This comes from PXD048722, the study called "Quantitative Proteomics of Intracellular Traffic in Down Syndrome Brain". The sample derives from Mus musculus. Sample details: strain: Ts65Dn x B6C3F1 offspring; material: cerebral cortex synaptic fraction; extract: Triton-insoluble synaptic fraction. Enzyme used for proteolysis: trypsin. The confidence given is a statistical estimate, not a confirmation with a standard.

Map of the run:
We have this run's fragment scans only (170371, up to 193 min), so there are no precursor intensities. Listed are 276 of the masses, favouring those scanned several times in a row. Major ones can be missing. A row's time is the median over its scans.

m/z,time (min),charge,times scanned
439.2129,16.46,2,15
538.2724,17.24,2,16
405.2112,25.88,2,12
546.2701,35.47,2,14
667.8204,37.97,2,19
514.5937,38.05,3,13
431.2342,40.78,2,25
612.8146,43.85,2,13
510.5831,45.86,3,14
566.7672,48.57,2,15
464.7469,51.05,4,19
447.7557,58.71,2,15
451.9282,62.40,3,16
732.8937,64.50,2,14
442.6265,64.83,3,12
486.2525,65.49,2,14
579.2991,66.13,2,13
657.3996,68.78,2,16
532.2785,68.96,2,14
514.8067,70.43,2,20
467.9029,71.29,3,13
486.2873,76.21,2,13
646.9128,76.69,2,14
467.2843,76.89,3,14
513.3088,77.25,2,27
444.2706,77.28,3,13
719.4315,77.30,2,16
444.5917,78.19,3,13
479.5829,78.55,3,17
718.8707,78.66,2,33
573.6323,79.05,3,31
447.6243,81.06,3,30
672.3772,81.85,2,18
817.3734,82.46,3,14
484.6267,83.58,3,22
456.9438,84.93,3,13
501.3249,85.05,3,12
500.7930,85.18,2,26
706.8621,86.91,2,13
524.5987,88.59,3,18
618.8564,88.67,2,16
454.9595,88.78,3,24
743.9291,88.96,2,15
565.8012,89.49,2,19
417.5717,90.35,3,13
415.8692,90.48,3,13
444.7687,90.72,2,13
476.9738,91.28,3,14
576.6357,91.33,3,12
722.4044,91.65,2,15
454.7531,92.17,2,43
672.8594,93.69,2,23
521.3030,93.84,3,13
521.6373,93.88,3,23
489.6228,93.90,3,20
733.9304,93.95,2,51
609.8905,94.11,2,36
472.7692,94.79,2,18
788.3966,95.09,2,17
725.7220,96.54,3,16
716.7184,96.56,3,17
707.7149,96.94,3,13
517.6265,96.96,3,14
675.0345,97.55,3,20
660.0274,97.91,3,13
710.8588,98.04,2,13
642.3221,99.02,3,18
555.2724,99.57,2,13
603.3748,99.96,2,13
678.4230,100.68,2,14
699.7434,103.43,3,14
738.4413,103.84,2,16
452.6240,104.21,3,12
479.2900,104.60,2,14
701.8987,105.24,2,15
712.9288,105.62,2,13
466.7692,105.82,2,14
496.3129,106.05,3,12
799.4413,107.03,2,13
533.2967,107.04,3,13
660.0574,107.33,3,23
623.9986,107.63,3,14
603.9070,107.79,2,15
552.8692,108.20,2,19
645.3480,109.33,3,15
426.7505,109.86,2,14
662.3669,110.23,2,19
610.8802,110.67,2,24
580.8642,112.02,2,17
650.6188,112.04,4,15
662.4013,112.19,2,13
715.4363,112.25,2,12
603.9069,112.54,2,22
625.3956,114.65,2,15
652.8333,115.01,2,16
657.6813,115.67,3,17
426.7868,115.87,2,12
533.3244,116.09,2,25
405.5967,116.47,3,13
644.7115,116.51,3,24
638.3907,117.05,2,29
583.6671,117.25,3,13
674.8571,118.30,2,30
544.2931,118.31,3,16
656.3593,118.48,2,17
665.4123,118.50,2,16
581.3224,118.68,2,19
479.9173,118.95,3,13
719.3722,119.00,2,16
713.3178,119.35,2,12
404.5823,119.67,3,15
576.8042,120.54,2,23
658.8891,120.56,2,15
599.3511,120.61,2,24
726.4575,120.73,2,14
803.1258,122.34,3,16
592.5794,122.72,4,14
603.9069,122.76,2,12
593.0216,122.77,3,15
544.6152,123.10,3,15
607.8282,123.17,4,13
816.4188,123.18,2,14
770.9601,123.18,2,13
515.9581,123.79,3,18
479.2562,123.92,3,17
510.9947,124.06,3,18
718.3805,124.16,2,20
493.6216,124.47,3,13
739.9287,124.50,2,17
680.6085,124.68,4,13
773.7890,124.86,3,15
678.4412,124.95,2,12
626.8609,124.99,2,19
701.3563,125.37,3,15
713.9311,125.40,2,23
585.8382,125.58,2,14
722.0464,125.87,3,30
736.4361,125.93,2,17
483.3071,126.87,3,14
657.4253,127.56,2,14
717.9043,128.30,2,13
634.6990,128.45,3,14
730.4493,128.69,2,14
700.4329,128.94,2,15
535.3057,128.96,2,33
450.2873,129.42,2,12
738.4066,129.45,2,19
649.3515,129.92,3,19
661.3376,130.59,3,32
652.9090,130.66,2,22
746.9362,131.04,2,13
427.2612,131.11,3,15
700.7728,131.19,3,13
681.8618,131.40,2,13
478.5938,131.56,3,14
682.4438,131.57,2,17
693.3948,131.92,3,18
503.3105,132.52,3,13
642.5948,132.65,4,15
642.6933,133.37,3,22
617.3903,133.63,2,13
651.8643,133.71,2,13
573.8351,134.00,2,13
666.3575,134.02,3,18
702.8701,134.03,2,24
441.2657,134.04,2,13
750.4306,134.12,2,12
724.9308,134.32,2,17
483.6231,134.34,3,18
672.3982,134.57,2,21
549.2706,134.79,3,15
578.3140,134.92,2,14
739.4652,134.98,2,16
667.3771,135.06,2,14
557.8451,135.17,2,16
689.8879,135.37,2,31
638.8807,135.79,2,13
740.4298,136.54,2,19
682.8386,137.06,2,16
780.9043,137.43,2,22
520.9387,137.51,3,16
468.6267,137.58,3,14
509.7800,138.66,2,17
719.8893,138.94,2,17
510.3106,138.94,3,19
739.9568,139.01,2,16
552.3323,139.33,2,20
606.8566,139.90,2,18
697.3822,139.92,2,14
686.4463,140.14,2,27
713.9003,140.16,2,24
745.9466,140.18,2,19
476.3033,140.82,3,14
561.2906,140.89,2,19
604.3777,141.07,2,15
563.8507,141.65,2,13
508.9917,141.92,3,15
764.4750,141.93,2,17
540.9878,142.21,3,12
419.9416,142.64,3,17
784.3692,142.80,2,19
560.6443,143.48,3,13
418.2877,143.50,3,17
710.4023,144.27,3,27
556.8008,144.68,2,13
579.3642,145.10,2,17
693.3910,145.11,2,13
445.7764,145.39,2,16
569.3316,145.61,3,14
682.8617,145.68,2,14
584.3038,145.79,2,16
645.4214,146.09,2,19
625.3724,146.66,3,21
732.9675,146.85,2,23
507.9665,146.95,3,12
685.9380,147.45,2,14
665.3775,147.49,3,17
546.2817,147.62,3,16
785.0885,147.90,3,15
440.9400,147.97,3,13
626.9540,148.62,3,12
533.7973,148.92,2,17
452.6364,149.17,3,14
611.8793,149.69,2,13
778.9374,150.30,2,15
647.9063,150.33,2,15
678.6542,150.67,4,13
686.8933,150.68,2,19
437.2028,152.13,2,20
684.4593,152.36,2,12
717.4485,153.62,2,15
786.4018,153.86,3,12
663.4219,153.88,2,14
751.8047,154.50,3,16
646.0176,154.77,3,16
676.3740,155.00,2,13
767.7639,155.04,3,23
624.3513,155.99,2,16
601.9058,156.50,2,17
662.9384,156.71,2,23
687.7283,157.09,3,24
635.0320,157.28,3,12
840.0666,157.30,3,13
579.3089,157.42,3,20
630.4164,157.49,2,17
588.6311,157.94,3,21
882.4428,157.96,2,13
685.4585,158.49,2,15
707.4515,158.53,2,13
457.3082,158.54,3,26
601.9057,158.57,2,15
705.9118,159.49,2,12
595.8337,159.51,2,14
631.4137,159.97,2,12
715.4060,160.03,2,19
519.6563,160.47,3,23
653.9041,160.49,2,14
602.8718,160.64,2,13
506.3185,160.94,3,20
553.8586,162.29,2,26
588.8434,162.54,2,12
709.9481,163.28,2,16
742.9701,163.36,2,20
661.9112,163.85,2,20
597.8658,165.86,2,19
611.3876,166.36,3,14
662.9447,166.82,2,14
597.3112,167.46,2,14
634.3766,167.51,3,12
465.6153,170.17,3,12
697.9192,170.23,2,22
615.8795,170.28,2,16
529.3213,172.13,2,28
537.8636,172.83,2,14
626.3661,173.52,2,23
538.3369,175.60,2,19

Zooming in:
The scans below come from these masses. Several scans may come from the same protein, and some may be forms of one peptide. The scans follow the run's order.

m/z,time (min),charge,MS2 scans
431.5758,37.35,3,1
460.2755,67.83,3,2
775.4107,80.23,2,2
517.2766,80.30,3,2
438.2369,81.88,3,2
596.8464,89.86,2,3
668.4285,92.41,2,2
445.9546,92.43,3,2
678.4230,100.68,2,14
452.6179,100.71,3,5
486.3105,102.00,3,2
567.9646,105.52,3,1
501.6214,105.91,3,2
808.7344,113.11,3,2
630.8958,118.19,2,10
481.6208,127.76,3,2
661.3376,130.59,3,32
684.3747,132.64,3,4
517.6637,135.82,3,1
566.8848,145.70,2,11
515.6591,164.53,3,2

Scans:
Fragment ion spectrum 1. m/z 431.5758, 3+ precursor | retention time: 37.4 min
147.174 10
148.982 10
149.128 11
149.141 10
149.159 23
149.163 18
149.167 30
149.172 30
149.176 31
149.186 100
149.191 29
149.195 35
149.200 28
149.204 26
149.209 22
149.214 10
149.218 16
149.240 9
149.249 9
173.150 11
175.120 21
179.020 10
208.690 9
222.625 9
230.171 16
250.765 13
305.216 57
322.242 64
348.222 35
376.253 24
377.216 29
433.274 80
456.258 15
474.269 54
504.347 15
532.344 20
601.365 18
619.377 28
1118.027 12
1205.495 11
Best candidate: [+304.2071]-AGVSAEPTTR
Probability: 99%
Protein: cGMP-dependent protein kinase 2 (Prkg2, Q61410)
Fragment annotation:
m/z 433.274: b2+
m/z 305.216: cleaved tag
m/z 474.269: y4+
m/z 377.216: y3+
m/z 619.377: b4+
m/z 376.253: b1+
m/z 175.120: y1+
m/z 532.344: b3+
m/z 601.365: b4-H2O+
m/z 456.258: y4-H2O+
m/z 504.347: a3+

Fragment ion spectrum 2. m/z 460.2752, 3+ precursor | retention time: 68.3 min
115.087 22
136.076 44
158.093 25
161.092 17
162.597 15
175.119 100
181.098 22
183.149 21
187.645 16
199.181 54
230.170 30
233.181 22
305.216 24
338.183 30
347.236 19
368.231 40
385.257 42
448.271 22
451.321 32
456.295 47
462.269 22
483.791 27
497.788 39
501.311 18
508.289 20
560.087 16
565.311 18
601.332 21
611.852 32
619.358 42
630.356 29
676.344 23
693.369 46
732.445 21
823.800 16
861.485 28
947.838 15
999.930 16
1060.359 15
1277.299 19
Best candidate: [+304.2071]-GREIYAPIR
Probability: 99%
Protein: Inactive hydroxysteroid dehydrogenase-like protein 1 (Hsdl1, Q8BTX9)
Fragment annotation:
m/z 175.119: y1+
m/z 456.295: y4+
m/z 136.076: Y immonium
m/z 619.358: y5+
m/z 385.257: y3+
m/z 368.231: y3-NH3+
m/z 497.788: b6++
m/z 630.356: b3-NH3+
m/z 861.485: y7+
m/z 158.093: y1-NH3+
m/z 305.216: cleaved tag
m/z 462.269: b5++
m/z 732.445: y6+
m/z 501.311: b2-NH3+

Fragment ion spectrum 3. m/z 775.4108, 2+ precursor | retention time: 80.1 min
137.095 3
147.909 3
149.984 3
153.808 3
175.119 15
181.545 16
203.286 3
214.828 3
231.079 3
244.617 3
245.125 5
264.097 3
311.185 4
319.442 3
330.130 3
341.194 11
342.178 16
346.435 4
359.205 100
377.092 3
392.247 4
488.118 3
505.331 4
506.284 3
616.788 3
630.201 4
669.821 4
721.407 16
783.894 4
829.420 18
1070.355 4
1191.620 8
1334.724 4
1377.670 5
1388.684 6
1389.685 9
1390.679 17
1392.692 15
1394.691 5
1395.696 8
Best candidate: [+304.2071]-SLTDLNQDPSR
Probability: 99%
Protein: Phospholipid phosphatase-related protein type 4 (Plppr4, Q7TME0)
Fragment annotation:
m/z 359.205: y3+
m/z 829.420: y7+
m/z 342.178: y3-NH3+
m/z 721.407: b4+
m/z 175.119: y1+
m/z 341.194: y3-H2O+
m/z 1191.620: b8+
m/z 245.125: y2-NH3+
m/z 505.331: b2+
m/z 392.247: b1+

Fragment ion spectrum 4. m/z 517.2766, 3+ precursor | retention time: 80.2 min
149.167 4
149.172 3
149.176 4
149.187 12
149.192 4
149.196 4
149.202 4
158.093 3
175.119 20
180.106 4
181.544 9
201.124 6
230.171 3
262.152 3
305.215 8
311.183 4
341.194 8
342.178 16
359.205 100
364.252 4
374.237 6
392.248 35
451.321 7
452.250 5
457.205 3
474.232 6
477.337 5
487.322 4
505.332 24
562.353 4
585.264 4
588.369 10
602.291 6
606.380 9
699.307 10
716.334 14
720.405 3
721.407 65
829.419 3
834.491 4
The same neutral mass as scan 3, at another charge and at about the same time. Recurring here: that scan's b1+, b2+, b4+, y1+, y3+ and y7+.
Best candidate: [+304.2071]-SLTDLNQDPSR
Probability: 99%
Protein: Phospholipid phosphatase-related protein type 4 (Plppr4, Q7TME0)
Fragment annotation:
m/z 359.205: y3+
m/z 721.407: b4+
m/z 392.248: b1+
m/z 505.332: b2+
m/z 175.119: y1+
m/z 342.178: y3-NH3+
m/z 716.334: y6+
m/z 588.369: b3-H2O+
m/z 699.307: y6-NH3+
m/z 606.380: b3+
m/z 341.194: y3-H2O+
m/z 305.215: cleaved tag
m/z 602.291: y5+
m/z 474.232: y4+
m/z 477.337: a2+
m/z 585.264: y5-NH3+
m/z 364.252: a1+
m/z 180.106: y3++
m/z 487.322: b2-H2O+
m/z 834.491: b5+
m/z 262.152: y2+
m/z 457.205: y4-NH3+
m/z 158.093: y1-NH3+
m/z 829.419: y7+

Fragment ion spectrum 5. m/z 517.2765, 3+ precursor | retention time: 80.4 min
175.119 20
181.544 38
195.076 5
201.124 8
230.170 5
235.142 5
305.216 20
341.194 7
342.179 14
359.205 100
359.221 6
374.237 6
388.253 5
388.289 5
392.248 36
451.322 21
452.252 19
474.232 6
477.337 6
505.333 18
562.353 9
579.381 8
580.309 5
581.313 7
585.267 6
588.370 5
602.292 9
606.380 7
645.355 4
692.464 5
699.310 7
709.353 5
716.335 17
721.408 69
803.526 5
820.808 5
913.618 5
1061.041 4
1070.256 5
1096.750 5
The same precursor as scan 4 and at about the same time. The peaks in common include that scan's b2+, b3+, b4+, y1+, y3+, y4+, y5+ and y6+.
Best candidate: [+304.2071]-SLTDLNQDPSR
Probability: 99%
Protein: Phospholipid phosphatase-related protein type 4 (Plppr4, Q7TME0)
Fragment annotation:
m/z 359.205: y3+
m/z 721.408: b4+
m/z 392.248: b1+
m/z 305.216: cleaved tag
m/z 175.119: y1+
m/z 505.333: b2+
m/z 716.335: y6+
m/z 342.179: y3-NH3+
m/z 602.292: y5+
m/z 606.380: b3+
m/z 699.310: y6-NH3+
m/z 341.194: y3-H2O+
m/z 474.232: y4+
m/z 477.337: a2+
m/z 585.267: y5-NH3+
m/z 588.370: b3-H2O+

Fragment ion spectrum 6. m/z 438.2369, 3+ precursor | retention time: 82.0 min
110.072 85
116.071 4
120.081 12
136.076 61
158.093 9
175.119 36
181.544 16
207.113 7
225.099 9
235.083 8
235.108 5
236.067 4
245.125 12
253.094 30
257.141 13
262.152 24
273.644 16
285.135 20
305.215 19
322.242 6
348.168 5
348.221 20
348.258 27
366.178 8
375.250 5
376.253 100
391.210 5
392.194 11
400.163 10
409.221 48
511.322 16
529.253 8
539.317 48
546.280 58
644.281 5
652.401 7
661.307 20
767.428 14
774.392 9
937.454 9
Best candidate: [+304.2071]-AYLDHFSR
Probability: 99%
Protein: Inactive hydroxysteroid dehydrogenase-like protein 1 (Hsdl1, Q8BTX9)
Fragment annotation:
m/z 376.253: b1+
m/z 110.072: H immonium
m/z 136.076: Y immonium
m/z 546.280: y4+
m/z 409.221: y3+
m/z 539.317: b2+
m/z 175.119: y1+
m/z 253.094: DH internal
m/z 348.258: a1+
m/z 262.152: y2+
m/z 285.135: HF internal
m/z 661.307: y5+
m/z 305.215: cleaved tag
m/z 273.644: y4++
m/z 511.322: a2+
m/z 767.428: b4+
m/z 257.141: HF-CO internal
m/z 245.125: y2-NH3+
m/z 120.081: F immonium
m/z 392.194: y3-NH3+
m/z 400.163: DHF internal
m/z 158.093: y1-NH3+
m/z 937.454: y7+
m/z 774.392: y6+
m/z 225.099: DH-CO internal
m/z 529.253: y4-NH3+
m/z 366.178: LDH internal
m/z 652.401: b3+
m/z 207.113: FS-CO internal
m/z 235.108: FS internal
m/z 391.210: y3-H2O+
m/z 644.281: y5-NH3+

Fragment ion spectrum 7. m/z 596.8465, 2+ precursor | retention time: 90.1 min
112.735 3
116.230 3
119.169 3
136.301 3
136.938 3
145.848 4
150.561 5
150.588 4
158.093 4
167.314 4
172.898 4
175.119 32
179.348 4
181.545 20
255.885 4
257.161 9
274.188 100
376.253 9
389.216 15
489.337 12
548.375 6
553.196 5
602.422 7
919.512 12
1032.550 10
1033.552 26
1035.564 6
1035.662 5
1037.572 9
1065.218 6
Best candidate: [+304.2071]-ALISDDVR
Probability: 99%
Protein: cGMP-dependent protein kinase 2 (Prkg2, Q61410)
Fragment annotation:
m/z 274.188: y2+
m/z 175.119: y1+
m/z 389.216: y3+
m/z 489.337: b2+
m/z 919.512: b6+
m/z 376.253: b1+
m/z 257.161: y2-NH3+
m/z 602.422: b3+
m/z 158.093: y1-NH3+

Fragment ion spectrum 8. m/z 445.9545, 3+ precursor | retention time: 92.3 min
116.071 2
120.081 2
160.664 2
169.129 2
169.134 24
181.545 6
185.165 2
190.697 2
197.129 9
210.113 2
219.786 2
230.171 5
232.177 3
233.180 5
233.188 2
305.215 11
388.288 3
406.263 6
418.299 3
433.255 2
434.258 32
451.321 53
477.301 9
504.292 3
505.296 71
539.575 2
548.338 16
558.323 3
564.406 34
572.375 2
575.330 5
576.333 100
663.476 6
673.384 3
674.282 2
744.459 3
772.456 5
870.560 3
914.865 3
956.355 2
Best candidate: [+304.2071]-EAAPVIK[+304.2071]
Probability: 99%
Protein: ATP-dependent (S)-NAD(P)H-hydrate dehydratase (Naxd, Q9CZ42)
Fragment annotation:
m/z 576.333: b3+
m/z 505.296: b2+
m/z 451.321: y1+
m/z 564.406: y2+
m/z 434.258: b1+
m/z 169.134: PV-CO internal
m/z 548.338: a3+
m/z 305.215: cleaved tag
m/z 477.301: a2+
m/z 197.129: PV internal
m/z 663.476: y3+
m/z 406.263: a1+
m/z 772.456: b5+
m/z 673.384: b4+
m/z 744.459: a5+
m/z 558.323: b3-H2O+

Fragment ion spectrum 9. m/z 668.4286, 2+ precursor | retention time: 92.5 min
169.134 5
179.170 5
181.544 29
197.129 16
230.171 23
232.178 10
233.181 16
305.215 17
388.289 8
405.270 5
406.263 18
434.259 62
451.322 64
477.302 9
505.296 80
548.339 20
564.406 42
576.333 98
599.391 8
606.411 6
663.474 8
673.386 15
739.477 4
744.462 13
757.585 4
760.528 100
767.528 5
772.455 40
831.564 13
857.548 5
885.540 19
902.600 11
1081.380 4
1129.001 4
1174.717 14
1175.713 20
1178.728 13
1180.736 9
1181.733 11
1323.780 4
The same neutral mass as scan 8, in a different charge state and at about the same time. Recurring here: scan 8's b1+, b2+, b3+, b4+, b5+, y1+, y2+ and y3+.
Best candidate: [+304.2071]-EAAPVIK[+304.2071]
Probability: 99%
Protein: ATP-dependent (S)-NAD(P)H-hydrate dehydratase (Naxd, Q9CZ42)
Fragment annotation:
m/z 760.528: y4+
m/z 576.333: b3+
m/z 505.296: b2+
m/z 451.322: y1+
m/z 434.259: b1+
m/z 564.406: y2+
m/z 772.455: b5+
m/z 548.339: a3+
m/z 885.540: b6+
m/z 406.263: a1+
m/z 305.215: cleaved tag
m/z 197.129: PV internal
m/z 673.386: b4+
m/z 744.462: a5+
m/z 831.564: y5+
m/z 902.600: y6+
m/z 477.302: a2+
m/z 663.474: y3+
m/z 857.548: a6+
m/z 169.134: PV-CO internal

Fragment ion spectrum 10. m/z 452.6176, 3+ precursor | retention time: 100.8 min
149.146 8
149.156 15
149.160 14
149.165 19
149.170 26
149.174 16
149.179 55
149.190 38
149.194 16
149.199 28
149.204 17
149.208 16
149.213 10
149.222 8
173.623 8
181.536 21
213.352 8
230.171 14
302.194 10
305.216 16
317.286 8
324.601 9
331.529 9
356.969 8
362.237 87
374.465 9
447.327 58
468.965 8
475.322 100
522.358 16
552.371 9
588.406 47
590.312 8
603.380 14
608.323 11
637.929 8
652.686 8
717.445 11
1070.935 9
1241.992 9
Best candidate: [+304.2071]-GILESTK[+304.2071]
Probability: 95%
Protein: ATP-dependent (S)-NAD(P)H-hydrate dehydratase (Naxd, Q9CZ42)
Fragment annotation:
m/z 475.322: b2+
m/z 362.237: b1+
m/z 447.327: a2+
m/z 588.406: b3+
m/z 305.216: cleaved tag
m/z 717.445: b4+
m/z 552.371: y2+

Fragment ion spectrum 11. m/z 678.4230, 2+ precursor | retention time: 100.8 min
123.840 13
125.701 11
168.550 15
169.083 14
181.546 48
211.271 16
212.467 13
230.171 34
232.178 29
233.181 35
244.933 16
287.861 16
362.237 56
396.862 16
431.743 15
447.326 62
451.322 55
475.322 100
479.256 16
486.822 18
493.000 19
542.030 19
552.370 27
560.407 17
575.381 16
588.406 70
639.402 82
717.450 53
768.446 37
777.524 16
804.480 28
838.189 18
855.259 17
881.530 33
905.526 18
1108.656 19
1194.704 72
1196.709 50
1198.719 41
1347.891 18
Same neutral mass as scan 10, at another charge and at about the same time. Shared peaks include scan 10's b1+, b2+, b3+, b4+ and y2+.
Best candidate: [+304.2071]-GILESTK[+304.2071]
Probability: 99%
Protein: ATP-dependent (S)-NAD(P)H-hydrate dehydratase (Naxd, Q9CZ42)
Fragment annotation:
m/z 475.322: b2+
m/z 639.402: y3+
m/z 588.406: b3+
m/z 447.326: a2+
m/z 362.237: b1+
m/z 451.322: y1+
m/z 717.450: b4+
m/z 768.446: y4+
m/z 881.530: y5+
m/z 804.480: b5+
m/z 552.370: y2+
m/z 905.526: b6+
m/z 560.407: a3+

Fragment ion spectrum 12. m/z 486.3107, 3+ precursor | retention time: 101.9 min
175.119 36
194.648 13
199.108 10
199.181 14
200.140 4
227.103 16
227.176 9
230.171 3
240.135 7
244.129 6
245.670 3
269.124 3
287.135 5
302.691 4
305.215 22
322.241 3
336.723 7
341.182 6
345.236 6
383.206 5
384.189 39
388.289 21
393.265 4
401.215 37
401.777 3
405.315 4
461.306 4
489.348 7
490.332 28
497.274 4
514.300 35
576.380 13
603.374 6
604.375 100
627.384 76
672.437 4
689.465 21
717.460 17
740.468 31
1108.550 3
Best candidate: K[+304.2071]GNIILIPER
Probability: 85%
Lower-ranked matches: [+304.2071]-KGNIILIPER (10%)
Too few site-determining ions to place the modification firmly.
Protein: Phospholipid phosphatase-related protein type 4 (Plppr4, Q7TME0)
Fragment annotation, taking the likeliest candidate:
m/z 604.375: b3+
m/z 627.384: y5+
m/z 384.189: y3-NH3+
m/z 401.215: y3+
m/z 175.119: y1+
m/z 514.300: y4+
m/z 740.468: y6+
m/z 490.332: b2+
m/z 305.215: cleaved tag
m/z 689.465: a4+
m/z 717.460: b4+
m/z 227.103: PE internal
m/z 199.181: II-CO internal
m/z 576.380: a3+
m/z 199.108: PE-CO internal
m/z 227.176: II internal
m/z 383.206: y3-H2O+
m/z 287.135: y2-NH3+
m/z 497.274: y4-NH3+
m/z 405.315: a1+
m/z 302.691: b3++
m/z 245.670: b2++

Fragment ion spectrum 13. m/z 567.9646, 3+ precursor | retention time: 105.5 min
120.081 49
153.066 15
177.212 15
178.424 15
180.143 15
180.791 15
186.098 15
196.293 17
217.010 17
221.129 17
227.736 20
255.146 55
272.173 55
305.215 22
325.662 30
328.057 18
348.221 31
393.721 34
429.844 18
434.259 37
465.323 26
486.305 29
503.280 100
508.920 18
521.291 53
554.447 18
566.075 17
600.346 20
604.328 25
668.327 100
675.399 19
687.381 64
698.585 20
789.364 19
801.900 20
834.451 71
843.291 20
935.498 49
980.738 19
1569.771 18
Best candidate: [+304.2071]-ESM[+15.9949]VTFSNTLPR
Probability: 99%
Protein: Phospholipid phosphatase-related protein type 4 (Plppr4, Q7TME0)
Fragment annotation:
m/z 668.327: b3+
m/z 503.280: b2-H2O+
m/z 834.451: y7+
m/z 687.381: y6+
m/z 255.146: y2-NH3+
m/z 272.173: y2+
m/z 521.291: b2+
m/z 120.081: F immonium
m/z 935.498: y8+
m/z 434.259: b1+
m/z 486.305: y4+
m/z 604.328: b3-CH4SO+
m/z 305.215: cleaved tag
m/z 600.346: y5+

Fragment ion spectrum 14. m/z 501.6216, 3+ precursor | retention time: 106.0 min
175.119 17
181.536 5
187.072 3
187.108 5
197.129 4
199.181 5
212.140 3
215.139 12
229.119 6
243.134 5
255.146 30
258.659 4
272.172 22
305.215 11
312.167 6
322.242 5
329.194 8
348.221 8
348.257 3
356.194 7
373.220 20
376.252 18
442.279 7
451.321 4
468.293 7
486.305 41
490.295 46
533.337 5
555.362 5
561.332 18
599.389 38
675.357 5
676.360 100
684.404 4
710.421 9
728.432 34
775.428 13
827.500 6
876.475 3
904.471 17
Best candidate: [+304.2071]-ANADVEIITPR
Probability: 99%
Protein: Phospholipid phosphatase-related protein type 4 (Plppr4, Q7TME0)
Fragment annotation:
m/z 676.360: b4+
m/z 490.295: b2+
m/z 486.305: y4+
m/z 599.389: y5+
m/z 728.432: y6+
m/z 255.146: y2-NH3+
m/z 272.172: y2+
m/z 373.220: y3+
m/z 561.332: b3+
m/z 376.252: b1+
m/z 904.471: b6+
m/z 175.119: y1+
m/z 775.428: b5+
m/z 215.139: IT internal
m/z 305.215: cleaved tag
m/z 710.421: y6-H2O+
m/z 468.293: y4-H2O+
m/z 356.194: y3-NH3+
m/z 827.500: y7+
m/z 229.119: VE internal
m/z 243.134: EI internal
m/z 533.337: a3+
m/z 197.129: IT-H2O internal
m/z 876.475: a6+
m/z 348.257: a1+
m/z 187.072: AD internal

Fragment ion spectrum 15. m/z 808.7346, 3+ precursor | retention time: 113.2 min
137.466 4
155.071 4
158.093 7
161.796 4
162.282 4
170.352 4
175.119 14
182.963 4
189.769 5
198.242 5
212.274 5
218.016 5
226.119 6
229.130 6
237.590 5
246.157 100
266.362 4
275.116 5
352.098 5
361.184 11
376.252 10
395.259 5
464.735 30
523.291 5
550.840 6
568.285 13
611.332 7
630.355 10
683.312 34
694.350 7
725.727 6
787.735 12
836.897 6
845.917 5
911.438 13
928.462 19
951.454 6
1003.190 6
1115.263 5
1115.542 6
Best candidate: [+304.2071]-AM[+15.9949]GNLQIDFADPQRADDAR
Probability: 90%
Protein: Guanine nucleotide-binding protein G(i) subunit alpha-2 (Gnai2, P08752)
Fragment annotation:
m/z 246.157: y2+
m/z 683.312: PQRADD internal
m/z 464.735: y8++
m/z 928.462: y8+
m/z 175.119: y1+
m/z 568.285: PQRAD internal
m/z 911.438: y8-NH3+
m/z 361.184: y3+
m/z 376.252: b1+
m/z 630.355: b4-CH4SO+
m/z 158.093: y1-NH3+
m/z 694.350: b4+
m/z 951.454: y17++
m/z 226.119: PQ internal
m/z 229.130: y2-NH3+
m/z 523.291: b2+

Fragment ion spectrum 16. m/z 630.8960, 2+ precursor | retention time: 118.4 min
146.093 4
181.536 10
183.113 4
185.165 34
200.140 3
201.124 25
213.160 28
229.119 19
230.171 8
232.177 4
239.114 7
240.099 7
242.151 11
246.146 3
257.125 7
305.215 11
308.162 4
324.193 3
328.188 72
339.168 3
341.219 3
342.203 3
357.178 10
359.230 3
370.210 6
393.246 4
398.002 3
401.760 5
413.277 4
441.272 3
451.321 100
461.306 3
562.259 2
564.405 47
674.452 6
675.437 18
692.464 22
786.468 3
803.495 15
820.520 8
Best candidate: VLDLQQIK[+304.2071]
Probability: 99%
Protein: 26S proteasome non-ATPase regulatory subunit 13 (Psmd13, Q9WVJ2)
Fragment annotation:
m/z 451.321: y1+
m/z 328.188: b3+
m/z 564.405: y2+
m/z 185.165: a2+
m/z 213.160: b2+
m/z 201.124: LD-CO internal
m/z 692.464: y3+
m/z 229.119: LD internal
m/z 675.437: y3-NH3+
m/z 803.495: y4-NH3+
m/z 305.215: cleaved tag
m/z 242.151: LQ internal
m/z 357.178: DLQ internal
m/z 820.520: y4+
m/z 257.125: QQ internal
m/z 674.452: y3-H2O+
m/z 370.210: LQQ internal
m/z 413.277: a4+
m/z 342.203: LDL internal
m/z 441.272: b4+

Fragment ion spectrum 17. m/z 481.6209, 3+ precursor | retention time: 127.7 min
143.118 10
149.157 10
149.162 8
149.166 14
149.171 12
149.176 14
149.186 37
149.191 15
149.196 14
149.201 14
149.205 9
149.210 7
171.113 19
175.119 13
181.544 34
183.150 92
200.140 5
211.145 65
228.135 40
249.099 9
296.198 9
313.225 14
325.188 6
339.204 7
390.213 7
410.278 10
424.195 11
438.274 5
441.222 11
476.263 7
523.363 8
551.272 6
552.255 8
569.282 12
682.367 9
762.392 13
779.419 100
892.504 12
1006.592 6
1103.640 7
Best candidate: IGGLPLIPIQHER
Probability: 99%
Protein: Arf-GAP with Rho-GAP domain, ANK repeat and PH domain-containing protein 2 (Arap2, Q8BZ05)
Fragment annotation:
m/z 779.419: y6+
m/z 228.135: b3+
m/z 171.113: b2+
m/z 175.119: y1+
m/z 762.392: y6-NH3+
m/z 892.504: y7+
m/z 569.282: y4+
m/z 424.195: y3-NH3+
m/z 441.222: y3+
m/z 143.118: a2+
m/z 410.278: a5+
m/z 682.367: y5+
m/z 552.255: y4-NH3+
m/z 476.263: PIQH internal
m/z 390.213: y6++
m/z 339.204: PIQ internal
m/z 325.188: GGLP internal
m/z 551.272: y4-H2O+
m/z 200.140: a3+
m/z 438.274: b5+

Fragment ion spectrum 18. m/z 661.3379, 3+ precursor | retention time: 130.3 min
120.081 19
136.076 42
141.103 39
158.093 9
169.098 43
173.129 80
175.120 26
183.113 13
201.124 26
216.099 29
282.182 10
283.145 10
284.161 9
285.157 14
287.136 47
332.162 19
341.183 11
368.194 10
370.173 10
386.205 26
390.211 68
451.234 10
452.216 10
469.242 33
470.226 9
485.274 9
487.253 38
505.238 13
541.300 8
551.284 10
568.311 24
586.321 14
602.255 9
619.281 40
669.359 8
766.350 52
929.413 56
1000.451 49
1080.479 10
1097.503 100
Best candidate: unidentified

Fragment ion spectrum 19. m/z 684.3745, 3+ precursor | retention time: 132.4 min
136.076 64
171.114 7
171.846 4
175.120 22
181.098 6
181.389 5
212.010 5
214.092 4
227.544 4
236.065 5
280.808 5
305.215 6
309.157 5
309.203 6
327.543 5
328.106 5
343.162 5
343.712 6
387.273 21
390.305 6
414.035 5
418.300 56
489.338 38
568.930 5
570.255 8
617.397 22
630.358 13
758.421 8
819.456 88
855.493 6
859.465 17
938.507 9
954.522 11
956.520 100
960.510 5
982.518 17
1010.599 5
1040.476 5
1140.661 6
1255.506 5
Best candidate: [+304.2071]-IAQSDYIPTQQDVLR
Probability: 99%
Protein: Guanine nucleotide-binding protein G(i) subunit alpha-2 (Gnai2, P08752)
Fragment annotation:
m/z 956.520: y8+
m/z 819.456: b5+
m/z 136.076: Y immonium
m/z 418.300: b1+
m/z 489.338: b2+
m/z 617.397: b3+
m/z 175.120: y1+
m/z 387.273: y3+
m/z 982.518: b6+
m/z 859.465: y7+
m/z 630.358: y5+
m/z 954.522: a6+
m/z 938.507: y8-H2O+
m/z 570.255: PTQQD internal
m/z 758.421: y6+
m/z 305.215: cleaved tag
m/z 390.305: a1+
m/z 343.162: QDV internal

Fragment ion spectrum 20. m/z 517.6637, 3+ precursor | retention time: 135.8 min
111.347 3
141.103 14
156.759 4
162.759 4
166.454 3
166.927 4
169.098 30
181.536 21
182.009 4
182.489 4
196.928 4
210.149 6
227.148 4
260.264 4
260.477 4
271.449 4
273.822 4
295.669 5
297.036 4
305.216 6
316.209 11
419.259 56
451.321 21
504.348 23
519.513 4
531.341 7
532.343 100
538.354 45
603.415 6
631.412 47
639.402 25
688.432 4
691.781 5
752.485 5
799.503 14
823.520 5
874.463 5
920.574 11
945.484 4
Best candidate: [+304.2071]-NIVPALTSK[+304.2071]
Probability: 99%
Protein: ATP-dependent (S)-NAD(P)H-hydrate dehydratase (Naxd, Q9CZ42)
Fragment annotation:
m/z 532.343: b2+
m/z 419.259: b1+
m/z 631.412: b3+
m/z 538.354: y2+
m/z 169.098: PA internal
m/z 639.402: y3+
m/z 504.348: a2+
m/z 451.321: y1+
m/z 799.503: b5+
m/z 141.103: PA-CO internal
m/z 920.574: y6+
m/z 603.415: a3+
m/z 305.216: cleaved tag
m/z 752.485: y4+
m/z 823.520: y5+

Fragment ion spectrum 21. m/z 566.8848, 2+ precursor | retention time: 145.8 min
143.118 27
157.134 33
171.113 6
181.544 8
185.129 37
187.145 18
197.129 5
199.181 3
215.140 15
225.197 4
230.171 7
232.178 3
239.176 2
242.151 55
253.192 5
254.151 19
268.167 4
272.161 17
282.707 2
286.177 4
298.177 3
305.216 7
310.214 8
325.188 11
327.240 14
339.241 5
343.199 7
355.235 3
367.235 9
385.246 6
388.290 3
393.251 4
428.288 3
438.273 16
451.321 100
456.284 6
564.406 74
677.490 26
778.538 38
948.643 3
Best candidate: ALGITLIK[+304.2071]
Probability: 99%
Protein: Glycerol-3-phosphate dehydrogenase 1-like protein (Gpd1l, Q3ULJ0)
Fragment annotation:
m/z 451.321: y1+
m/z 564.406: y2+
m/z 242.151: b3+
m/z 778.538: y4+
m/z 185.129: b2+
m/z 157.134: a2+
m/z 143.118: LG-CO internal
m/z 677.490: y3+
m/z 254.151: GIT-H2O internal
m/z 187.145: IT-CO internal
m/z 272.161: GIT internal
m/z 438.273: b5-H2O+
m/z 215.140: IT internal
m/z 327.240: a4+
m/z 305.216: cleaved tag
m/z 171.113: LG internal
m/z 456.284: b5+
m/z 385.246: LGIT internal
m/z 197.129: IT-H2O internal
m/z 355.235: b4+
m/z 948.643: y6+
m/z 428.288: a5+

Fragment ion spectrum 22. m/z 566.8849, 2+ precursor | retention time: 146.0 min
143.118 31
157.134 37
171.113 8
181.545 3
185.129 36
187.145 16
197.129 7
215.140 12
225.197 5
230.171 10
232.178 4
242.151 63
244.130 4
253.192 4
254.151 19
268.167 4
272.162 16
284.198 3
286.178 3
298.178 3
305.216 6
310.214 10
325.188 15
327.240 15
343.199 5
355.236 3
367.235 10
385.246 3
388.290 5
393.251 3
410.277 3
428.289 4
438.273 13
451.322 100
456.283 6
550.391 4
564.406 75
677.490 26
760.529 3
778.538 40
The same precursor as scan 21 and at about the same time. Shared peaks include scan 21's b2+, b3+, b4+, b5+, y1+, y2+, y3+ and y4+.
Best candidate: ALGITLIK[+304.2071]
Probability: 99%
Protein: Glycerol-3-phosphate dehydrogenase 1-like protein (Gpd1l, Q3ULJ0)
Fragment annotation:
m/z 451.322: y1+
m/z 564.406: y2+
m/z 242.151: b3+
m/z 778.538: y4+
m/z 157.134: a2+
m/z 185.129: b2+
m/z 143.118: LG-CO internal
m/z 677.490: y3+
m/z 254.151: GIT-H2O internal
m/z 187.145: IT-CO internal
m/z 272.162: GIT internal
m/z 327.240: a4+
m/z 438.273: b5-H2O+
m/z 215.140: IT internal
m/z 171.113: LG internal
m/z 197.129: IT-H2O internal
m/z 305.216: cleaved tag
m/z 456.283: b5+
m/z 428.289: a5+
m/z 385.246: LGIT internal
m/z 284.198: LGI internal
m/z 760.529: y4-H2O+
m/z 355.236: b4+

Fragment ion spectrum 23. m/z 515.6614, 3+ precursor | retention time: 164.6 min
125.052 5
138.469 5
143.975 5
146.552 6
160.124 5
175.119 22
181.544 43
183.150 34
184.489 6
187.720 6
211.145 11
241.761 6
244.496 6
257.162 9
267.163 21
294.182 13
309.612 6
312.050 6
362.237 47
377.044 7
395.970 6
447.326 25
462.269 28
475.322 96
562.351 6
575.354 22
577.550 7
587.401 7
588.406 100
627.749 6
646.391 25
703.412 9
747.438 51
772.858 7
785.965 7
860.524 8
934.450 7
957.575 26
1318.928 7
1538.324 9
Best candidate: [+304.2071]-GIIPLTAISTVR
Probability: 99%
Protein: Arf-GAP with Rho-GAP domain, ANK repeat and PH domain-containing protein 2 (Arap2, Q8BZ05)
Fragment annotation:
m/z 588.406: b3+
m/z 475.322: b2+
m/z 747.438: y7+
m/z 362.237: b1+
m/z 183.150: IP-CO internal
m/z 462.269: y4+
m/z 957.575: y9+
m/z 447.326: a2+
m/z 646.391: y6+
m/z 575.354: y5+
m/z 175.119: y1+
m/z 211.145: IP internal
m/z 257.162: y2-NH3+
m/z 860.524: y8+

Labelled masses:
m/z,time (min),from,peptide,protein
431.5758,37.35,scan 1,[+304.2071]-AGVSAEPTTR,Prkg2
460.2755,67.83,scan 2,[+304.2071]-GREIYAPIR,Hsdl1
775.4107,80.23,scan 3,[+304.2071]-SLTDLNQDPSR,Plppr4
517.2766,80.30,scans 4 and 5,[+304.2071]-SLTDLNQDPSR,Plppr4
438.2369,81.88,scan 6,[+304.2071]-AYLDHFSR,Hsdl1
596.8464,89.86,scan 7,[+304.2071]-ALISDDVR,Prkg2
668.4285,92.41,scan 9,[+304.2071]-EAAPVIK[+304.2071],Naxd
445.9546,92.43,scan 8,[+304.2071]-EAAPVIK[+304.2071],Naxd
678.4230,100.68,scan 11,[+304.2071]-GILESTK[+304.2071],Naxd
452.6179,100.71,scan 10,[+304.2071]-GILESTK[+304.2071],Naxd
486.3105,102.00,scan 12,K[+304.2071]GNIILIPER (site uncertain),Plppr4
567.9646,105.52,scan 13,[+304.2071]-ESM[+15.9949]VTFSNTLPR,Plppr4
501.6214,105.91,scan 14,[+304.2071]-ANADVEIITPR,Plppr4
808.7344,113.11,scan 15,[+304.2071]-AM[+15.9949]GNLQIDFADPQRADDAR,Gnai2
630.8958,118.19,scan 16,VLDLQQIK[+304.2071],Psmd13
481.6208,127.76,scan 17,IGGLPLIPIQHER,Arap2
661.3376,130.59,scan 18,not assigned,-
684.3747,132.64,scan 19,[+304.2071]-IAQSDYIPTQQDVLR,Gnai2
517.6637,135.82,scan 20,[+304.2071]-NIVPALTSK[+304.2071],Naxd
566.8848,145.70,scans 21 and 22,ALGITLIK[+304.2071],Gpd1l
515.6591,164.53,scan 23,[+304.2071]-GIIPLTAISTVR,Arap2

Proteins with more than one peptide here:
- Scans 1 and 7: 2 peptides of cGMP-dependent protein kinase 2 (Prkg2, Q61410). These scans cover residues 123-132 and 359-366 of its 762 residues.
- Scans 2 and 6: 2 peptides of Inactive hydroxysteroid dehydrogenase-like protein 1 (Hsdl1, Q8BTX9). These scans cover residues 129-137 and 223-230 of its 330 residues.
- Scans 3, 4, 5, 12, 13 and 14: 4 peptides of Phospholipid phosphatase-related protein type 4 (Plppr4, Q7TME0). These scans cover residues 347-357, 393-403, 409-420 and 734-743 of its 766 residues.
- Scans 8, 9, 10, 11 and 20: 3 peptides of ATP-dependent (S)-NAD(P)H-hydrate dehydratase (Naxd, Q9CZ42). These scans cover residues 55-63, 107-113 and 162-168 of its 343 residues.
- Scans 15 and 19: 2 peptides of Guanine nucleotide-binding protein G(i) subunit alpha-2 (Gnai2, P08752). These scans cover residues 87-105 and 163-177 of its 355 residues.
- Scans 17 and 23: 2 peptides of Arf-GAP with Rho-GAP domain, ANK repeat and PH domain-containing protein 2 (Arap2, Q8BZ05). These scans cover residues 523-534 and 1553-1565 of its 1703 residues.